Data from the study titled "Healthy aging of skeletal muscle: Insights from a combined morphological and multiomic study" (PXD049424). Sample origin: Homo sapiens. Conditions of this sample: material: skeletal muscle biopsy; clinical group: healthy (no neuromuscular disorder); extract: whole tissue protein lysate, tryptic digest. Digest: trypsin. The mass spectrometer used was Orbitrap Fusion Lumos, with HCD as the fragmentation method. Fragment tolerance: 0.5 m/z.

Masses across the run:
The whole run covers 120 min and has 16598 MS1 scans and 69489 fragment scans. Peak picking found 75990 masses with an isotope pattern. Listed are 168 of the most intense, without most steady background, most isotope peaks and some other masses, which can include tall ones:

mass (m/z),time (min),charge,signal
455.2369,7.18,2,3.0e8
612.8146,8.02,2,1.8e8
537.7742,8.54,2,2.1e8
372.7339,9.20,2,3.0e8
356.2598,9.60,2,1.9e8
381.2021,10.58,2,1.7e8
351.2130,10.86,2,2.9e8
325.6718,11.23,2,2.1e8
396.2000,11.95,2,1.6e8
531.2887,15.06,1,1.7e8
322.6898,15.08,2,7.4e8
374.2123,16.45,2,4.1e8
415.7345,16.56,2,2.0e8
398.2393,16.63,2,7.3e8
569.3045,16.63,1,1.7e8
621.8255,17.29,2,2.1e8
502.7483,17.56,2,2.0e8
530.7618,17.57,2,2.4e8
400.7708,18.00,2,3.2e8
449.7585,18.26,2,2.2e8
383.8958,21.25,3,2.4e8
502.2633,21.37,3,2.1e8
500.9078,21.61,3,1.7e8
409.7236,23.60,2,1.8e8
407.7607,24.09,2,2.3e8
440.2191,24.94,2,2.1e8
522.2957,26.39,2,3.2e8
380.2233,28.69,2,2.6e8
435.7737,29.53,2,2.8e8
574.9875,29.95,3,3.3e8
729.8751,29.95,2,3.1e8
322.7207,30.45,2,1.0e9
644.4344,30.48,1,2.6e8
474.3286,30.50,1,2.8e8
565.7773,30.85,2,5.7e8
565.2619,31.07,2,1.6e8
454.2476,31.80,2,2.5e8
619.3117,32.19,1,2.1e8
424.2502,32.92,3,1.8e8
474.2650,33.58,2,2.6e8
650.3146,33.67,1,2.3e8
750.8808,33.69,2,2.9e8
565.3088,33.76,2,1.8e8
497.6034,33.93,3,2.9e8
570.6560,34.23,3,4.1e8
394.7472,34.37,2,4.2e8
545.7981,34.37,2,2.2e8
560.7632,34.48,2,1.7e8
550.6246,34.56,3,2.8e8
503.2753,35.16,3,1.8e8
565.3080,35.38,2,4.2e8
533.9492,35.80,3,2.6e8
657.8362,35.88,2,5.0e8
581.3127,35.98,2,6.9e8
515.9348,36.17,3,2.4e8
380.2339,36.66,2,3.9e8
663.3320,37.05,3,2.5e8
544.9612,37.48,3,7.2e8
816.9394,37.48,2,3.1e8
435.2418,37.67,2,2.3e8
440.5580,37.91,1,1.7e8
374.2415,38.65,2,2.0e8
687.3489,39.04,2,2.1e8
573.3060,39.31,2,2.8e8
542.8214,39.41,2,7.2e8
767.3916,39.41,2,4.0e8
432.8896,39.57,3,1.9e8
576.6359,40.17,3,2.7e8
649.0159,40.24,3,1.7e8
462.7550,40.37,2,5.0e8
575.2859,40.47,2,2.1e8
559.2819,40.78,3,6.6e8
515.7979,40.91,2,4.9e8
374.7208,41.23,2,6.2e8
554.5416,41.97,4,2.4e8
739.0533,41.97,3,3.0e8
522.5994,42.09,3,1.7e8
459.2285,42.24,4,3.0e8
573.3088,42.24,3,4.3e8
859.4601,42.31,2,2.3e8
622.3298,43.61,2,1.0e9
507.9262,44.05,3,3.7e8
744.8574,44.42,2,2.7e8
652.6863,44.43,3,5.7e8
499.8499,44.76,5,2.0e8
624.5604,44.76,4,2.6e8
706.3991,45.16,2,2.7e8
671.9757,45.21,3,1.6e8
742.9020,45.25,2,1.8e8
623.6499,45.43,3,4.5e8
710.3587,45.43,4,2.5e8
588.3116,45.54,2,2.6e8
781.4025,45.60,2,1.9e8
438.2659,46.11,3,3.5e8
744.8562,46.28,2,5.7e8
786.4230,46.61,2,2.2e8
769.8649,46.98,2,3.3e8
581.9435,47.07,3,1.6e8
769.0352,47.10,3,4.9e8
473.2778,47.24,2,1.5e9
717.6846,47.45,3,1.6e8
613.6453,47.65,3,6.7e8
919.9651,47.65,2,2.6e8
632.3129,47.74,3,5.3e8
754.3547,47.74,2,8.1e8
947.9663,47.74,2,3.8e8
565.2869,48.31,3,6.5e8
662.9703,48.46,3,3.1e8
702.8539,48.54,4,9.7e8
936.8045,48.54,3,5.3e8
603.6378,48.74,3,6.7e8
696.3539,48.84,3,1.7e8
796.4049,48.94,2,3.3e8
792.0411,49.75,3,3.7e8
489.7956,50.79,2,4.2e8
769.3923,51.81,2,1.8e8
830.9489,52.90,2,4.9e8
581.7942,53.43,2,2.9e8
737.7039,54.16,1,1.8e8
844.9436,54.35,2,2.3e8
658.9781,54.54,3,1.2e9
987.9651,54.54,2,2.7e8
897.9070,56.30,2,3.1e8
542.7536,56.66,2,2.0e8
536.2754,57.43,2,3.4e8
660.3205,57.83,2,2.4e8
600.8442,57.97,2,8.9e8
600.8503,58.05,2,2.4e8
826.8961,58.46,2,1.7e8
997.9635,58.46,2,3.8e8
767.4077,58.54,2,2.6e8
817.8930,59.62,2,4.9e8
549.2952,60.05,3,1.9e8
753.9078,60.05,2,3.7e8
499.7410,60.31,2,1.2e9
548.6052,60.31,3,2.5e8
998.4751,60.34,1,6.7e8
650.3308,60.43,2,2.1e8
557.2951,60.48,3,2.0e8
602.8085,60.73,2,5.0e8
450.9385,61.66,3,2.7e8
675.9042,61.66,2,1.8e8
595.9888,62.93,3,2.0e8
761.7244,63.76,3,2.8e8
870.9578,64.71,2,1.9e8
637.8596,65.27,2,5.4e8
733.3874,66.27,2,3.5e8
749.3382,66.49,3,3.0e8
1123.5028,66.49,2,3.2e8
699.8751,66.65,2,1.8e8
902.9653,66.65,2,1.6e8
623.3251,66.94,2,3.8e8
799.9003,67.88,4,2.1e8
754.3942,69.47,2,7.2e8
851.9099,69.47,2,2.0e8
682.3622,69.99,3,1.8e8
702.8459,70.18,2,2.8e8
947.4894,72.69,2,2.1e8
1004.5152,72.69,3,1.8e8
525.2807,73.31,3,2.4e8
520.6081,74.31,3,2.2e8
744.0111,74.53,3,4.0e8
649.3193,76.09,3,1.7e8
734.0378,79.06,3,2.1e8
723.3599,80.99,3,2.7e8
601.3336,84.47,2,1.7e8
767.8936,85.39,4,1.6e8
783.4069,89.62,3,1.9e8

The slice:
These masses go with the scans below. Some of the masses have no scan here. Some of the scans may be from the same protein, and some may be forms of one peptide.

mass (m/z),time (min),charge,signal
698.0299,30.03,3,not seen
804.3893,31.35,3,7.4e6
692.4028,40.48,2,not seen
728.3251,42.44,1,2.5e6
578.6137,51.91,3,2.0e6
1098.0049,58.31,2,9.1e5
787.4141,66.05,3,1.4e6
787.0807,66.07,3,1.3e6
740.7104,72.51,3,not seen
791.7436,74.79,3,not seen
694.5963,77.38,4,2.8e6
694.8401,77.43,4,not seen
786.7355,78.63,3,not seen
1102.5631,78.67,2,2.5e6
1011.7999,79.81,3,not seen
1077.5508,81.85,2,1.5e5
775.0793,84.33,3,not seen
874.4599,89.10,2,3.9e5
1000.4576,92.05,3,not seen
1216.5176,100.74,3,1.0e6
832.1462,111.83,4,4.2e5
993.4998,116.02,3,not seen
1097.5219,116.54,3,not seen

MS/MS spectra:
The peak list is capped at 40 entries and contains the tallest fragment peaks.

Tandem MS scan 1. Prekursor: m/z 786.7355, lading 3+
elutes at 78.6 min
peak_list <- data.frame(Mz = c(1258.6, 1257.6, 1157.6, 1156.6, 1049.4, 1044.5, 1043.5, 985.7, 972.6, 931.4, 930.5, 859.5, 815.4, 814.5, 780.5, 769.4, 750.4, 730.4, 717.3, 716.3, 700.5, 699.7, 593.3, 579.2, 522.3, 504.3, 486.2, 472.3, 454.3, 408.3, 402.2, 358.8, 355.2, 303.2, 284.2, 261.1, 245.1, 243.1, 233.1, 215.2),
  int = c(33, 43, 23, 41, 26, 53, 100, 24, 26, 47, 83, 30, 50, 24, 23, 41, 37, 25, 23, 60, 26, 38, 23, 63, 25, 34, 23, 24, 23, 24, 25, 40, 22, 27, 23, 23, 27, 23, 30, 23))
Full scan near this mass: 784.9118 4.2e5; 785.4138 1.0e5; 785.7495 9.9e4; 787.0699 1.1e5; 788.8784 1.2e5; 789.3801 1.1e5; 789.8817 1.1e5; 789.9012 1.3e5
Assignments:
  303.2 y2+
  579.2 y4+
  716.3 y5+
  358.8 y5++
  815.4 y6+
  408.3 y6++
  930.5 y7+
  1043.5 y8+
  522.3 y8++
  1156.6 y9+
  1257.6 y10+
  750.4 y12++
  985.7 y16++
  1049.4 y17++
  261.1 b2+
  504.3 b4+
  730.4 b6+
  859.5 b7+
  972.6 b8+
  243.1 b2-H2O+
  486.2 b4-H2O+
  233.1 a2+
  717.3 y5+ 13C
  931.4 y7+ 13C
  1044.5 y8+ 13C
  1157.6 y9+ 13C
  1258.6 y10+ 13C
Match: MEKDLLELQ[Deamidated]TLIDVHFEQR
How sure: 85%

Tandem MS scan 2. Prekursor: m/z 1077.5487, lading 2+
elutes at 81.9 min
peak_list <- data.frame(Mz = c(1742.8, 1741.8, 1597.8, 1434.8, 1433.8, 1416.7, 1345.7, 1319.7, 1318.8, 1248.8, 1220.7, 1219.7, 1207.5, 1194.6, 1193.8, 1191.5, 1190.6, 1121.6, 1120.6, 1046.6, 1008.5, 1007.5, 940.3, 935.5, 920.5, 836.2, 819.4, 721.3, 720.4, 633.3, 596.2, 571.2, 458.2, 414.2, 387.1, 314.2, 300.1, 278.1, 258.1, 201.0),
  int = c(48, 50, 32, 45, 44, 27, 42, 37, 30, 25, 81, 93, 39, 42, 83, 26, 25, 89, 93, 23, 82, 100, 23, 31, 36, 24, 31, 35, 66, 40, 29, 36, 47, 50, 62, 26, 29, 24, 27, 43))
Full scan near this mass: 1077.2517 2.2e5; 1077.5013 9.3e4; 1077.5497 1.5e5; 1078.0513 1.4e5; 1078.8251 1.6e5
Assignments:
  633.3 y5+
  720.4 y6+
  819.4 y7+
  920.5 y8+
  1007.5 y9+
  1120.6 y10+
  1219.7 y11+
  1318.8 y12+
  1433.8 y13+
  201.0 b2+
  300.1 b3+
  836.2 b7+
  935.5 b8+
  1434.8 b13+
  1416.7 b13-H2O+
  1220.7 y11+ 13C
Match: AEVEEYDVVISTVSPTFIR
How sure: 99%

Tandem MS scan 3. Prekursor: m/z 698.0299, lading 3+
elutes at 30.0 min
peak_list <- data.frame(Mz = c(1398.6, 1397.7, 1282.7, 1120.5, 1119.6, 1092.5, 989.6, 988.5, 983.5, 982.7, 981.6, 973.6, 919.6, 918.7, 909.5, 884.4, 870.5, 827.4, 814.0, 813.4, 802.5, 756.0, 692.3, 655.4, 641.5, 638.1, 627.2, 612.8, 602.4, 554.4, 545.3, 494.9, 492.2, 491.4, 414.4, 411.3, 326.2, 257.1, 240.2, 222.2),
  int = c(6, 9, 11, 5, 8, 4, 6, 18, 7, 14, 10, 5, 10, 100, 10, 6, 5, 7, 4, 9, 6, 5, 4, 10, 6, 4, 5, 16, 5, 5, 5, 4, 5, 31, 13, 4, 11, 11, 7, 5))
Assignments:
  545.3 y4+
  802.5 y6+
  988.5 y8+
  494.9 y8++
  1119.6 y9+
  1282.7 y10+
  1397.7 y11+
  756.0 y12++
  813.4 y13++
  918.7 y15++
  612.8 y15+++
  982.7 y16++
  257.1 b2+
  414.4 y3-H2O+
  240.2 b2-NH3+
  326.2 a3+
  655.4 y5-H2O+ or y16+++
  692.3 p-H2O+++
  989.6 y8+ 13C
  1120.5 y9+ 13C
  1398.6 y11+ 13C
Match: KKPLDIDYMGEEQLREK
How sure: 99%

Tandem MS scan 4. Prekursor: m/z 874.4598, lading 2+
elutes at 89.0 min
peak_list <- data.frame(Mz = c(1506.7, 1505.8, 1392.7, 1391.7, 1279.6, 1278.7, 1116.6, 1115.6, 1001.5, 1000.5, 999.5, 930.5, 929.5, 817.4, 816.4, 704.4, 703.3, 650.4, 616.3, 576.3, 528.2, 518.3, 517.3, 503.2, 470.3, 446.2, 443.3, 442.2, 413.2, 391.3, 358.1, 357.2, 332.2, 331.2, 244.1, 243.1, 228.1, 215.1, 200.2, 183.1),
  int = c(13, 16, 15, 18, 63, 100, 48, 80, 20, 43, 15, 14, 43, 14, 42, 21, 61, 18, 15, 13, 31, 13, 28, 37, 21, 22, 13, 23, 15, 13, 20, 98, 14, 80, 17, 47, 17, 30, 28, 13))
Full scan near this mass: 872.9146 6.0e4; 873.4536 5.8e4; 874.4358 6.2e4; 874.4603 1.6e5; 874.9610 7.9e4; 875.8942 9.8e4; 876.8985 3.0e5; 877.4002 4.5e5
Assignments:
  331.2 y3+
  446.2 y4+
  517.3 y5+
  703.3 y7+
  816.4 y8+
  929.5 y9+
  1000.5 y10+
  1115.6 y11+
  1278.7 y12+
  1391.7 y13+
  1505.8 y14+
  243.1 b2+
  357.2 b3+
  470.3 b4+
  215.1 a2+
  442.2 a4+
  616.3 y6+ or b5-NH3+
  358.1 b3+ 13C
  704.4 y7+ 13C
  817.4 y8+ 13C
  930.5 y9+ 13C
  1001.5 y10+ 13C
  1116.6 y11+ 13C
  1279.6 y12+ 13C
  1392.7 y13+ 13C
  1506.7 y14+ 13C
Match: LENLYDALISVADPSK
How sure: 99%

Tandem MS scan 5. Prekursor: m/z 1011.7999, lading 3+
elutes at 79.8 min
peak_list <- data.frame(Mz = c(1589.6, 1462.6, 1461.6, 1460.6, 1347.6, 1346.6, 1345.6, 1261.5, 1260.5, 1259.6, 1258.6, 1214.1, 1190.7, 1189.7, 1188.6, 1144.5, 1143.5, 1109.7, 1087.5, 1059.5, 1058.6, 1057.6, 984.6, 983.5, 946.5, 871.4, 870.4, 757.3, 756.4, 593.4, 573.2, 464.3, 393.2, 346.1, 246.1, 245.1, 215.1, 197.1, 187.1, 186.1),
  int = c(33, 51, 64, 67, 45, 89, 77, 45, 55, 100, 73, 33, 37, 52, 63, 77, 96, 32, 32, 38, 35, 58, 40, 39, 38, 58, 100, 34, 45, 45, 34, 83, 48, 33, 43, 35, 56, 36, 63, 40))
Assignments: no assignments
Match: not identified

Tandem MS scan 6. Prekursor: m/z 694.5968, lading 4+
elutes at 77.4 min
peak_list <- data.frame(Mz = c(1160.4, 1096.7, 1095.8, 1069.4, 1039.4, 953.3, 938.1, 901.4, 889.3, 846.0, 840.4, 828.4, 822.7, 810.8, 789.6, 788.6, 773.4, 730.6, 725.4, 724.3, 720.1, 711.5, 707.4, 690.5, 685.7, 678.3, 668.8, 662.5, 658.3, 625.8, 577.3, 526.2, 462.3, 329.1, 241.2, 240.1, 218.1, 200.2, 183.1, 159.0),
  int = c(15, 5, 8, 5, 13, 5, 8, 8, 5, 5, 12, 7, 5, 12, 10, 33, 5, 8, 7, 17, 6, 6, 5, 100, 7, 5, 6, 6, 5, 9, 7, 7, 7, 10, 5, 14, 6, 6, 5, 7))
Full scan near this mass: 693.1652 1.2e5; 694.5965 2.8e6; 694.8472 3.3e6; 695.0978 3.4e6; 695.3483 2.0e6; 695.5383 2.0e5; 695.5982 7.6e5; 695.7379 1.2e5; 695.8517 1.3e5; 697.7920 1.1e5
Assignments:
  218.1 y2+
  462.3 y4+
  577.3 y5+
  724.3 y6+
  788.6 y13++
  938.1 y15++
  625.8 y15+++
  1039.4 y17++
  1095.8 y18++
  730.6 y18+++
  1160.4 y19++
  840.4 y21+++
  329.1 b3+
  901.4 b8+
  200.2 y2-H2O+
  707.4 y6-NH3+
  240.1 b2-H2O+
  1069.4 b9-H2O+
  690.5 p-H2O++++
  159.0 imm W
  725.4 y6+ 13C
Match: EKAQELSDWIHQLESEKFDLMAK
How sure: 99%

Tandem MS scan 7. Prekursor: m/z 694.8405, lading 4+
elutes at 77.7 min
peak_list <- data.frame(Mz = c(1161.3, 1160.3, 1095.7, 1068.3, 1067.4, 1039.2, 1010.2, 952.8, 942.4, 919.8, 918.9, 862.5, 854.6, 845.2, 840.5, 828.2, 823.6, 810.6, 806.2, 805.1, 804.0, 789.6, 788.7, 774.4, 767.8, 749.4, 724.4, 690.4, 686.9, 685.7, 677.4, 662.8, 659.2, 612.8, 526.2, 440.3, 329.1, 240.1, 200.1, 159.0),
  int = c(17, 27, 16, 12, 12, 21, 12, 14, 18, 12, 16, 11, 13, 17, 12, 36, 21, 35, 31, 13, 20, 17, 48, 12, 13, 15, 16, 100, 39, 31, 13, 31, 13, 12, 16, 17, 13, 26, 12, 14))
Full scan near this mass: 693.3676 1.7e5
Assignments:
  724.4 y6+
  788.7 y13++
  526.2 y13+++
  845.2 y14++
  1039.2 y17++
  1095.7 y18++
  1160.3 y19++
  840.5 y21+++
  329.1 b3+
  200.1 y2-H2O+
  240.1 b2-H2O+
  440.3 b4-H2O+
  690.4 p-H2O++++
  159.0 imm W
Match: EKAQ[Deamidated]ELSDWIHQLESEKFDLMAK
How sure: 40%
Alternative assignments: EKAQELSDWIHQ[Deamidated]LESEKFDLMAK (prob. 15%); EKAQELSDWIHQLESEKFDLMAK with an M+1 precursor (prob. 15%)

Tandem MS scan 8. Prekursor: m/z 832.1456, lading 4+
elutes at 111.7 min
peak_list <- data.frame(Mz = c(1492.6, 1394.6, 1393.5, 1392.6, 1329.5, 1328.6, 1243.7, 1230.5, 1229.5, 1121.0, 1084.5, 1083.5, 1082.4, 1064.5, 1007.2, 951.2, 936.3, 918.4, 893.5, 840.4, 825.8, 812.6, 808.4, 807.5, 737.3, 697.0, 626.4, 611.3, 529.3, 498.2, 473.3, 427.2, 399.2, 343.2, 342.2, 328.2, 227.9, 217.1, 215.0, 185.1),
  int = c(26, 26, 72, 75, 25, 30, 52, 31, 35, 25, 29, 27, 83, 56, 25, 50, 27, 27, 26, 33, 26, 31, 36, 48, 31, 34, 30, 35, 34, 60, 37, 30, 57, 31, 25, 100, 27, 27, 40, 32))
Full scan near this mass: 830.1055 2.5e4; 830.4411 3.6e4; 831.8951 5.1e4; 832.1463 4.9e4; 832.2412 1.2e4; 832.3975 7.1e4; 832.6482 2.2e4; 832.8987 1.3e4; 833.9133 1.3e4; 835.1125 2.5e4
Assignments:
  529.3 y5+
  807.5 y7+
  1082.4 y9+
  1229.5 y10+
  1392.6 y11+
  697.0 y11++
  893.5 y14++
  1007.2 y16++
  1064.5 y17++
  1121.0 y18++
  215.0 b2+
  328.2 b3+
  427.2 b4+
  498.2 b5+
  611.3 b6+
  840.4 b8+
  1084.5 b10+
  1492.6 b25++
  918.4 y8-NH3+
  1083.5 y9+ 13C
  1230.5 y10+ 13C
  1393.5 y11+ 13C
Match: VDIVAINDPFIDLNYMVYM[Oxidation]FQYDSTHGK with an M+1 precursor
How sure: 45%
Alternative assignments: VDIVAINDPFIDLNYMVYM[Oxidation]FQ[Deamidated]YDSTHGK (prob. 40%)

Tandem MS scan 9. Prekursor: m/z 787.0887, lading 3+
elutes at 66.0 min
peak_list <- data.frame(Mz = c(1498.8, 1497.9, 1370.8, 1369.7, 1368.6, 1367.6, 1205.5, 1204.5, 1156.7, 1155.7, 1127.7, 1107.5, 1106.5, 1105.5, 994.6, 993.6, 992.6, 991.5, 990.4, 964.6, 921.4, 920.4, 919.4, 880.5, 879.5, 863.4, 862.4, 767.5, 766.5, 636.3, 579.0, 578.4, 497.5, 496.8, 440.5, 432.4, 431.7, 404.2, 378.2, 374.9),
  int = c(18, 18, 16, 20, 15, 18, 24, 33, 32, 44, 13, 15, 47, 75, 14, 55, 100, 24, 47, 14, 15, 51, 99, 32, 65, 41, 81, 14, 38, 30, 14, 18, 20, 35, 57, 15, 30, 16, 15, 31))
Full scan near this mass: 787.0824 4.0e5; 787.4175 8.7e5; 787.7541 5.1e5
Assignments:
  404.2 y3+
  636.3 y5+
  862.4 y7+
  431.7 y7++
  919.4 y8+
  990.4 y9+
  1105.5 y10+
  1204.5 y11+
  1367.6 y12+
  766.5 b7+
  879.5 b8+
  440.5 b8++
  992.6 b9+
  496.8 b9++
  1155.7 b10+
  578.4 b10++
  1369.7 b12+
  1497.9 b14+
  964.6 a9+
  1127.7 a10+
  767.5 b7+ 13C
  863.4 y7+ 13C
  880.5 b8+ 13C
  920.4 y8+ 13C
  991.5 y9+ 13C
  993.6 b9+ 13C
  1106.5 y10+ 13C
  1156.7 b10+ 13C
  1205.5 y11+ 13C
  1368.6 y12+ 13C
  1370.8 b12+ 13C
  1498.8 b14+ 13C
Match: RIGQPTLLLYVDAGPETMTQR
How sure: 99%

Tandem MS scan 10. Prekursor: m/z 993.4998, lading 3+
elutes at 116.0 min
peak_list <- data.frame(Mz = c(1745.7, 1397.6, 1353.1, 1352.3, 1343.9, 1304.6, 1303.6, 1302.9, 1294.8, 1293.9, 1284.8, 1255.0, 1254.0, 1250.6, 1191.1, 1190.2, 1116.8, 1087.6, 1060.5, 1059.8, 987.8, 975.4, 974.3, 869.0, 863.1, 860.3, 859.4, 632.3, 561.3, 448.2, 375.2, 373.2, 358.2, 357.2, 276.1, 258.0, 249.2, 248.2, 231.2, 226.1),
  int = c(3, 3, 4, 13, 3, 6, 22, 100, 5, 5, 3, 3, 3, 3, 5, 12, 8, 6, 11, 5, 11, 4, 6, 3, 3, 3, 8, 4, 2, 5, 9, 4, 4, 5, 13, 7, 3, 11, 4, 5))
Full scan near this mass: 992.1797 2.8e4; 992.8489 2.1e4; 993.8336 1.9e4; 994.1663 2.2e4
Assignments:
  448.2 y3+
  561.3 y4+
  632.3 y5+
  859.4 y7+
  974.3 y8+
  1087.6 y9+
  1250.6 y10+
  1397.6 y11+
  1116.8 y18++
  1190.2 y19++
  1254.0 y20++
  1302.9 y21++
  1352.3 y22++
  276.1 b2+
  375.2 b3+
  258.0 b2-H2O+
  357.2 b3-H2O+
  248.2 a2+
  1060.5 b17++ or y17++
  987.8 p-H2O+++
  975.4 y8+ 13C
Match: QFVPQFISQLQNEFYLDQVALSWR with a sodium ion in place of a proton (+21.982 Da) (unlocalised)
How sure: 90%

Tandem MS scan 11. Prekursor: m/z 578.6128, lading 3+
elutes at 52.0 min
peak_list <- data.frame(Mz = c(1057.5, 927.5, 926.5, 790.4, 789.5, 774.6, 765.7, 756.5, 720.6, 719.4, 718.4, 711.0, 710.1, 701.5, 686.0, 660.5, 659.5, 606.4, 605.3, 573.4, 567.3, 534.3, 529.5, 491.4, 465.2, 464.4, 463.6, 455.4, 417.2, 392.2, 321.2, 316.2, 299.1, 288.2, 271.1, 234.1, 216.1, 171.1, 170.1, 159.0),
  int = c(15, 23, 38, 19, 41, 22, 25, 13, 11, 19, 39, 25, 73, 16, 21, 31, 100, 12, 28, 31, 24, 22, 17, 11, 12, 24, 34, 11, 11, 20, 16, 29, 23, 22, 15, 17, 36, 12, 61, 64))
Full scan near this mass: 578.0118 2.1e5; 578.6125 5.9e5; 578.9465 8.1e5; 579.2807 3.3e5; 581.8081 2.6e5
Assignments:
  234.1 y2+
  321.2 y3+
  392.2 y4+
  534.3 y6+
  605.3 y7+
  718.4 y8+
  789.5 y9+
  926.5 y10+
  463.6 y10++
  1057.5 y11+
  529.5 y11++
  659.5 y13++
  710.1 y14++
  774.6 y15++
  316.2 b2+
  417.2 b3+
  288.2 a2+
  159.0 imm W
  606.4 y7+ 13C
  719.4 y8+ 13C
  790.4 y9+ 13C
  927.5 y10+ 13C
Match: WETPYMHALAAAASSK
How sure: 99%

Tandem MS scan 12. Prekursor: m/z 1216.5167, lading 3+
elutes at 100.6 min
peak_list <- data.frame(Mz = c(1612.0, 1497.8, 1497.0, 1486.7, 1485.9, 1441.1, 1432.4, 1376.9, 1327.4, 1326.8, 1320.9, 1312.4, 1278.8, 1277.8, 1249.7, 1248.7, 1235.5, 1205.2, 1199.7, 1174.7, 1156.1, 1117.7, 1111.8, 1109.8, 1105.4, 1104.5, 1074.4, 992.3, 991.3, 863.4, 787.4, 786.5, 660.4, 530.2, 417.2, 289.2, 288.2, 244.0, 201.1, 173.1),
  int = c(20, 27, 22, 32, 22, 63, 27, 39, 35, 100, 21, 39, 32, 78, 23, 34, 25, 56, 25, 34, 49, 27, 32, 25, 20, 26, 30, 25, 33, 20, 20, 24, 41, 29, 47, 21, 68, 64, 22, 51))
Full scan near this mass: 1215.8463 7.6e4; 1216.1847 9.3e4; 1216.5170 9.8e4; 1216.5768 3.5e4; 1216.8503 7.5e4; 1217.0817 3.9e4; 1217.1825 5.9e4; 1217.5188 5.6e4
Assignments: no assignments
Match: unknown

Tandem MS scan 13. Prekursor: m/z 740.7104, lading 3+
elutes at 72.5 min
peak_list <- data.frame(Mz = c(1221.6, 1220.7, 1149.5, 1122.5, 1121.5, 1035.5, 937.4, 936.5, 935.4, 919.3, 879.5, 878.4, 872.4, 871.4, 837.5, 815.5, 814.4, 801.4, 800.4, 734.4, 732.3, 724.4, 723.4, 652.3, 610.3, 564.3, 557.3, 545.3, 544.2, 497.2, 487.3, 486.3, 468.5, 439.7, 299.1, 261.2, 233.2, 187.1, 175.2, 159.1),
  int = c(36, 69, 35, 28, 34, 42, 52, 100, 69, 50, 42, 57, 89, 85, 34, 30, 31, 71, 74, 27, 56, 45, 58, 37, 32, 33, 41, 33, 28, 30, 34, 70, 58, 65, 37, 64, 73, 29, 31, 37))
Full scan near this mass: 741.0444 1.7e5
Assignments:
  175.2 y1+
  652.3 y5+
  878.4 y7+
  439.7 y7++
  935.4 y8+
  1121.5 y10+
  1220.7 y11+
  299.1 b3+
  497.2 b5+
  610.3 b6+
  723.4 b7+
  734.4 p-H2O+++
  1122.5 y10+ 13C
  1221.6 y11+ 13C
Match: IGQPTLLLYVDAGPETM[Oxidation]TQR with an M+1 precursor
How sure: 20%
Alternative assignments: IGQPTLLLYVDAGPETM[Oxidation]TQ[Deamidated]R (prob. 10%)

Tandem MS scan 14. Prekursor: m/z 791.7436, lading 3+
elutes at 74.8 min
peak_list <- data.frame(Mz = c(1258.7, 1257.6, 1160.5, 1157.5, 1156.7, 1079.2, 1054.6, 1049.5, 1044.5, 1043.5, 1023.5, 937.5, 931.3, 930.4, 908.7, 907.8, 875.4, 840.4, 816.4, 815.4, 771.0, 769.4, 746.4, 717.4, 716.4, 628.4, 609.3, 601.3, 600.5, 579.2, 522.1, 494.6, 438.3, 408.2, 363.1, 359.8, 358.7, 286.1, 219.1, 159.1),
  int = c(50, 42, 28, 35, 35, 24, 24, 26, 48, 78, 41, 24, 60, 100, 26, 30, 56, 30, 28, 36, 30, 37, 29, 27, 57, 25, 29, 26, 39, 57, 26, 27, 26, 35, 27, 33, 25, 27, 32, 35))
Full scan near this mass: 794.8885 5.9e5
Against scan 1, this peptide measures about 15.02 Da heavier. Recurring here: scan 1's y6+, y6++, y7+, y8+, y8++, y9+, y10+ and y17++.
Assignments:
  579.2 y4+
  716.4 y5+
  358.7 y5++
  815.4 y6+
  408.2 y6++
  930.4 y7+
  1043.5 y8+
  522.1 y8++
  1156.7 y9+
  1257.6 y10+
  1049.5 y17++
  746.4 b6+
  875.4 b7+
  438.3 b7++
  609.3 b10++
  286.1 y2-NH3+
  600.5 b10-H2O++
  771.0 b13-H2O++
  717.4 y5+ 13C
  931.3 y7+ 13C
  1044.5 y8+ 13C
Match: M[Oxidation]EKDLLELQTLIDVHFEQR
How sure: 99%

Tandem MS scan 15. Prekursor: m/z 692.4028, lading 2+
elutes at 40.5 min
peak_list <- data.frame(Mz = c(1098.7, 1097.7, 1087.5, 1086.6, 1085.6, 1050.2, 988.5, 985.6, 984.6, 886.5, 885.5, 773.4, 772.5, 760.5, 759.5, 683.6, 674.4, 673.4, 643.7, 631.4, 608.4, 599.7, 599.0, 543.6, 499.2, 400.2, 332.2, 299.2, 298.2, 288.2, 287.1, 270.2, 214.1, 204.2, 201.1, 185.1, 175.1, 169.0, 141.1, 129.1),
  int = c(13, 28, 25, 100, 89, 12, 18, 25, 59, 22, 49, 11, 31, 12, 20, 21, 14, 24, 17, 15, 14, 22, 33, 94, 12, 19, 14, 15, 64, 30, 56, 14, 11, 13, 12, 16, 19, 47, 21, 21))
Assignments:
  204.2 y2+
  332.2 y3+
  673.4 y6+
  772.5 y7+
  885.5 y8+
  984.6 y9+
  1097.7 y10+
  287.1 b3+
  400.2 b4+
  499.2 b5+
  129.1 y1-H2O+
  141.1 b2-H2O+
  270.2 b3-NH3+
  683.6 p-H2O++
  773.4 y7+ 13C
  886.5 y8+ 13C
  985.6 y9+ 13C
  1098.7 y10+ 13C
Match: TGQIVLVNNIQGK
How sure: 99%

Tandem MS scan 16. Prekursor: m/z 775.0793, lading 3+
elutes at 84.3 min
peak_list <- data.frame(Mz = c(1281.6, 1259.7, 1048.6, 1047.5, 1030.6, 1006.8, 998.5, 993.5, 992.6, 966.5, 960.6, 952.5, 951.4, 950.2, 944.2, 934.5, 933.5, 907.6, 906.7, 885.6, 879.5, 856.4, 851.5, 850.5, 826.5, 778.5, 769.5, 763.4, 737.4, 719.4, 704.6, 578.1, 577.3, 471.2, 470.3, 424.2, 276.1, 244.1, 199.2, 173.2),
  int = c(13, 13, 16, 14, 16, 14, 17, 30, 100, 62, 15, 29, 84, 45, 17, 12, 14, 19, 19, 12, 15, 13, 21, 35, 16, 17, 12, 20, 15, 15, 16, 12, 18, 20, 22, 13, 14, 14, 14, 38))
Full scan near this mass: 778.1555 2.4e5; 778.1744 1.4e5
Assignments:
  577.3 y5+
  763.4 y6+
  850.5 y7+
  951.4 y8+
  1281.6 y11+
  778.5 b8+
  1259.7 b12+
  933.5 y8-H2O+
  1047.5 y9-NH3+
  199.2 a2+
  737.4 b14++ or y20+++
  879.5 y15++ or b9+
  851.5 y7+ 13C
  952.5 y8+ 13C
Match: LLKPGGVLTYCNLTSWGELMK
How sure: 99%

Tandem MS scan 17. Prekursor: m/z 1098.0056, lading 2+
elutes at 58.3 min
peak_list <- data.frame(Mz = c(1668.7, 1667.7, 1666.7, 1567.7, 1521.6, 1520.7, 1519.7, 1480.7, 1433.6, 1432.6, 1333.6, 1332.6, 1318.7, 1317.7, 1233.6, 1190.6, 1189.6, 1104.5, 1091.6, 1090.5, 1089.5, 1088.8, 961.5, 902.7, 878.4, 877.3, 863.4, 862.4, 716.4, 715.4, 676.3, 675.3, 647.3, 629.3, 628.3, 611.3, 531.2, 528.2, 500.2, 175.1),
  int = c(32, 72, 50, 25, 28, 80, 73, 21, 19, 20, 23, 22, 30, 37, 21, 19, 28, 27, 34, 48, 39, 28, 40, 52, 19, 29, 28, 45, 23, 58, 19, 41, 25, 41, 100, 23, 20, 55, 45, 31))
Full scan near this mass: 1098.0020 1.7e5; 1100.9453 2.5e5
Assignments:
  175.1 y1+
  531.2 y5+
  628.3 y6+
  715.4 y7+
  862.4 y8+
  961.5 y9+
  1090.5 y10+
  1189.6 y11+
  1318.7 y12+
  1433.6 y13+
  1520.7 y14+
  1667.7 y15+
  528.2 b5+
  675.3 b6+
  877.3 b8+
  1333.6 b12+
  1480.7 b13+
  1567.7 b14+
  611.3 y6-NH3+
  500.2 a5+
  647.3 a6+
  1088.8 p-H2O++
  629.3 y6+ 13C
  676.3 b6+ 13C
  716.4 y7+ 13C
  863.4 y8+ 13C
  878.4 b8+ 13C
  1091.6 y10+ 13C
  1190.6 y11+ 13C
  1521.6 y14+ 13C
  1668.7 y15+ 13C
Match: YGGLHFSDQ[Deamidated]VEVFSPPGSDR
How sure: 45%
Alternative assignments: YGGLHFSDQVEVFSPPGSDR with an M+1 precursor (prob. 40%)

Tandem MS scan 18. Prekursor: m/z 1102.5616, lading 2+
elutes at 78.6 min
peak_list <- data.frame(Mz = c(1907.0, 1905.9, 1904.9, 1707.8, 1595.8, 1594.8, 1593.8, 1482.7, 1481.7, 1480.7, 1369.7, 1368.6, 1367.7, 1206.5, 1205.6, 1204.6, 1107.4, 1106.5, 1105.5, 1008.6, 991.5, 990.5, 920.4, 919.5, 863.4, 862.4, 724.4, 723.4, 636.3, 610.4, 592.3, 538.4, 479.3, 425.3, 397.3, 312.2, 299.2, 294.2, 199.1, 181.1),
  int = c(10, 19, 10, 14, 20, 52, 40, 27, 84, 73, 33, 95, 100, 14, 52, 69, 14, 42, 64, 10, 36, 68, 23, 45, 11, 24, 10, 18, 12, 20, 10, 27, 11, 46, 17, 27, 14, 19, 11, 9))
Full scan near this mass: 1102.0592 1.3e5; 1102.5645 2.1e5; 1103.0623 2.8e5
Assignments: no assignments
Match: no confident match

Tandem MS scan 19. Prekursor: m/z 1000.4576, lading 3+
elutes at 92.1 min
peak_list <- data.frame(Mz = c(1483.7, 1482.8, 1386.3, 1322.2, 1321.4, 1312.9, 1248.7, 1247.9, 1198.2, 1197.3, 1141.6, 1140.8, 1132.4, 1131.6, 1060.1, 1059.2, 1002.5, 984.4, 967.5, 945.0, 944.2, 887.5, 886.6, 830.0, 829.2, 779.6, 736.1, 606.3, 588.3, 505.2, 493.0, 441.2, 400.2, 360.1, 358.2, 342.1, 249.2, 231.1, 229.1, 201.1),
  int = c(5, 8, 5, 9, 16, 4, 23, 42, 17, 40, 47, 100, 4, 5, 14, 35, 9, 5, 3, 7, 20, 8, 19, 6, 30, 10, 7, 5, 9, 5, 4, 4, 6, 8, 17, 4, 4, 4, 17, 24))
Assignments:
  400.2 y3+
  984.4 y8+
  493.0 y8++
  736.1 y12++
  779.6 y13++
  829.2 y14++
  886.6 y15++
  944.2 y16++
  1059.2 y18++
  1140.8 y19++
  1197.3 y20++
  1247.9 y21++
  1321.4 y22++
  229.1 b2+
  358.2 b3+
  505.2 b4+
  606.3 b5+
  967.5 y8-NH3+
  1131.6 y19-H2O++
  588.3 b5-H2O+
  201.1 a2+
Match: DLEFTIYDDDDVSPFLEGLEERPQR with an M+1 precursor
How sure: 60%

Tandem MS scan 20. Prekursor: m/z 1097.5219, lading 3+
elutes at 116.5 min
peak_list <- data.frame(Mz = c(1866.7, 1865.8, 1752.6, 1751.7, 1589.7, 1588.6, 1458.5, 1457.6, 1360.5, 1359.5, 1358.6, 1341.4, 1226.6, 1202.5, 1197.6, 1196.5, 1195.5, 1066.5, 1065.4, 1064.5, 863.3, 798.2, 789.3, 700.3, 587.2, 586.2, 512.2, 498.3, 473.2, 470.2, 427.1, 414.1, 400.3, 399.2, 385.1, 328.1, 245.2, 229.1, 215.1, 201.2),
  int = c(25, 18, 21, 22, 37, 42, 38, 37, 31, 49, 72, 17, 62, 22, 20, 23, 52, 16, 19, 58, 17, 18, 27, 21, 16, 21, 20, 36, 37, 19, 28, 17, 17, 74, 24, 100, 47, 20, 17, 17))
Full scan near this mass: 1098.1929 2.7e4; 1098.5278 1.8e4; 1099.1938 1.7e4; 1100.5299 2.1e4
Assignments:
  789.3 y7+
  1064.5 y9+
  1195.5 y10+
  1358.6 y11+
  1457.6 y12+
  1588.6 y13+
  1751.7 y14+
  1865.8 y15+
  1226.6 y20++
  215.1 b2+
  328.1 b3+
  427.1 b4+
  498.3 b5+
  512.2 y5-NH3+
  399.2 a4+
  470.2 a5+
  1065.4 y9+ 13C
  1196.5 y10+ 13C
  1359.5 y11+ 13C
  1458.5 y12+ 13C
  1589.7 y13+ 13C
  1752.6 y14+ 13C
  1866.7 y15+ 13C
Match: VDIVAINDPFIDLNYMVYMFQYD[Dehydrated]STHGK
How sure: 55%
Alternative assignments: VDIVAINDPFIDLNYMVYMFQYDST[Dehydrated]HGK (prob. 20%); VDIVAINDPFIDLNYMVYMFQYDS[Dehydrated]THGK (prob. 10%)

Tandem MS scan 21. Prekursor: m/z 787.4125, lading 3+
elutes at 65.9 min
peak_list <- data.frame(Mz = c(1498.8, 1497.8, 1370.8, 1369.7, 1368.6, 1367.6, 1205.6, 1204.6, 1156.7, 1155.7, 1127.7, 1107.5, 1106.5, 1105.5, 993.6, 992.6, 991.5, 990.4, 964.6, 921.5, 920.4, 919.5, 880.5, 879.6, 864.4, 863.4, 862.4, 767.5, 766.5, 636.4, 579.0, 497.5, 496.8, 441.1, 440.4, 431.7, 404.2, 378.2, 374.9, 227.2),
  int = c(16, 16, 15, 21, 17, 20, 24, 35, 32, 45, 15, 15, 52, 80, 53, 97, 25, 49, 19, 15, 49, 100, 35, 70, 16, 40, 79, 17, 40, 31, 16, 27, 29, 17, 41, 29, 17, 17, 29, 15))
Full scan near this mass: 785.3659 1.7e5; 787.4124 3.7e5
Relative to scan 9, this peptide measures about 0.97 Da heavier. The peaks in common include that scan's y3+, y5+, y7+, y8+, y9+, y10+, y11+ and y12+.
Assignments:
  404.2 y3+
  636.4 y5+
  862.4 y7+
  919.5 y8+
  990.4 y9+
  1105.5 y10+
  1204.6 y11+
  1367.6 y12+
  497.5 b9++
  579.0 b10++
  431.7 y7++ or b8-H2O++
  863.4 y7+ 13C
  920.4 y8+ 13C
  991.5 y9+ 13C
  1106.5 y10+ 13C
  1205.6 y11+ 13C
  1368.6 y12+ 13C
Match: RIGQ[Deamidated]PTLLLYVDAGPETMTQR
How sure: 65%
Alternative assignments: RIGQPTLLLYVDAGPETMTQR with an M+1 precursor (prob. 5%)

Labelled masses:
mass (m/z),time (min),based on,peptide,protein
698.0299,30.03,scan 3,KKPLDIDYMGEEQLREK,a variant or close relative of TNNT1
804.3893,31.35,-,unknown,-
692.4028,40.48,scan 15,TGQIVLVNNIQGK,DHRS7C
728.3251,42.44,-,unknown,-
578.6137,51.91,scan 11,WETPYMHALAAAASSK,GAMT
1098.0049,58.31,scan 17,YGGLHFSDQ[Deamidated]VEVFSPPGSDR (uncertain),COL6A2
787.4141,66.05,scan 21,RIGQ[Deamidated]PTLLLYVDAGPETMTQR (uncertain),"AK1, if the peptide is right"
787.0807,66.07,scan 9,RIGQPTLLLYVDAGPETMTQR,AK1
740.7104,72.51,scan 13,IGQPTLLLYVDAGPETM[Oxidation]TQR with an M+1 precursor (only a guess),"AK1, if the peptide is right"
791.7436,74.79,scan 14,M[Oxidation]EKDLLELQTLIDVHFEQR,TNNT1
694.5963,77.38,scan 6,EKAQELSDWIHQLESEKFDLMAK,TNNT1
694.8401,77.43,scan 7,EKAQ[Deamidated]ELSDWIHQLESEKFDLMAK (only a guess),"TNNT1, if the peptide is right"
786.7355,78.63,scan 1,MEKDLLELQ[Deamidated]TLIDVHFEQR,TNNT1
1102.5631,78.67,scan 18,unknown,-
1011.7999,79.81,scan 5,unknown,-
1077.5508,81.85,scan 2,AEVEEYDVVISTVSPTFIR,DHRS7C
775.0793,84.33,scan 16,LLKPGGVLTYCNLTSWGELMK,GAMT
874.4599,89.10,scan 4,LENLYDALISVADPSK,DHRS7C
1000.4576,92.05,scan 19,DLEFTIYDDDDVSPFLEGLEERPQR with an M+1 precursor (uncertain),"PSMA1, if the peptide is right"
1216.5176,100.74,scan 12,unknown,-
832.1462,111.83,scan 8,VDIVAINDPFIDLNYMVYM[Oxidation]FQYDSTHGK with an M+1 precursor (uncertain),GAPDH
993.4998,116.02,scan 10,QFVPQFISQLQNEFYLDQVALSWR with a sodium ion in place of a proton (+21.982 Da) (unlocalised),COL6A2
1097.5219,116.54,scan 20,VDIVAINDPFIDLNYMVYMFQYD[Dehydrated]STHGK (site uncertain),GAPDH

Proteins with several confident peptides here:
- Scans 1, 3, 6 and 14: 3 peptides of Troponin T, slow skeletal muscle (TNNT1, P13805) or of its close relatives. Scan 7 may belong here too.
- Scans 2, 4 and 15: 3 peptides of Dehydrogenase/reductase SDR family member 7C (DHRS7C, A6NNS2). These scans cover residues 74-89, 171-183 and 208-226 of its 312 residues.
- Scans 10 and 17: 2 peptides of Collagen alpha-2(VI) chain (COL6A2, P12110). These scans cover residues 72-115 of its 1019 residues.
- Scans 11 and 16: 2 peptides of Guanidinoacetate N-methyltransferase (GAMT, Q14353). These scans cover residues 45-60 and 159-179 of its 236 residues.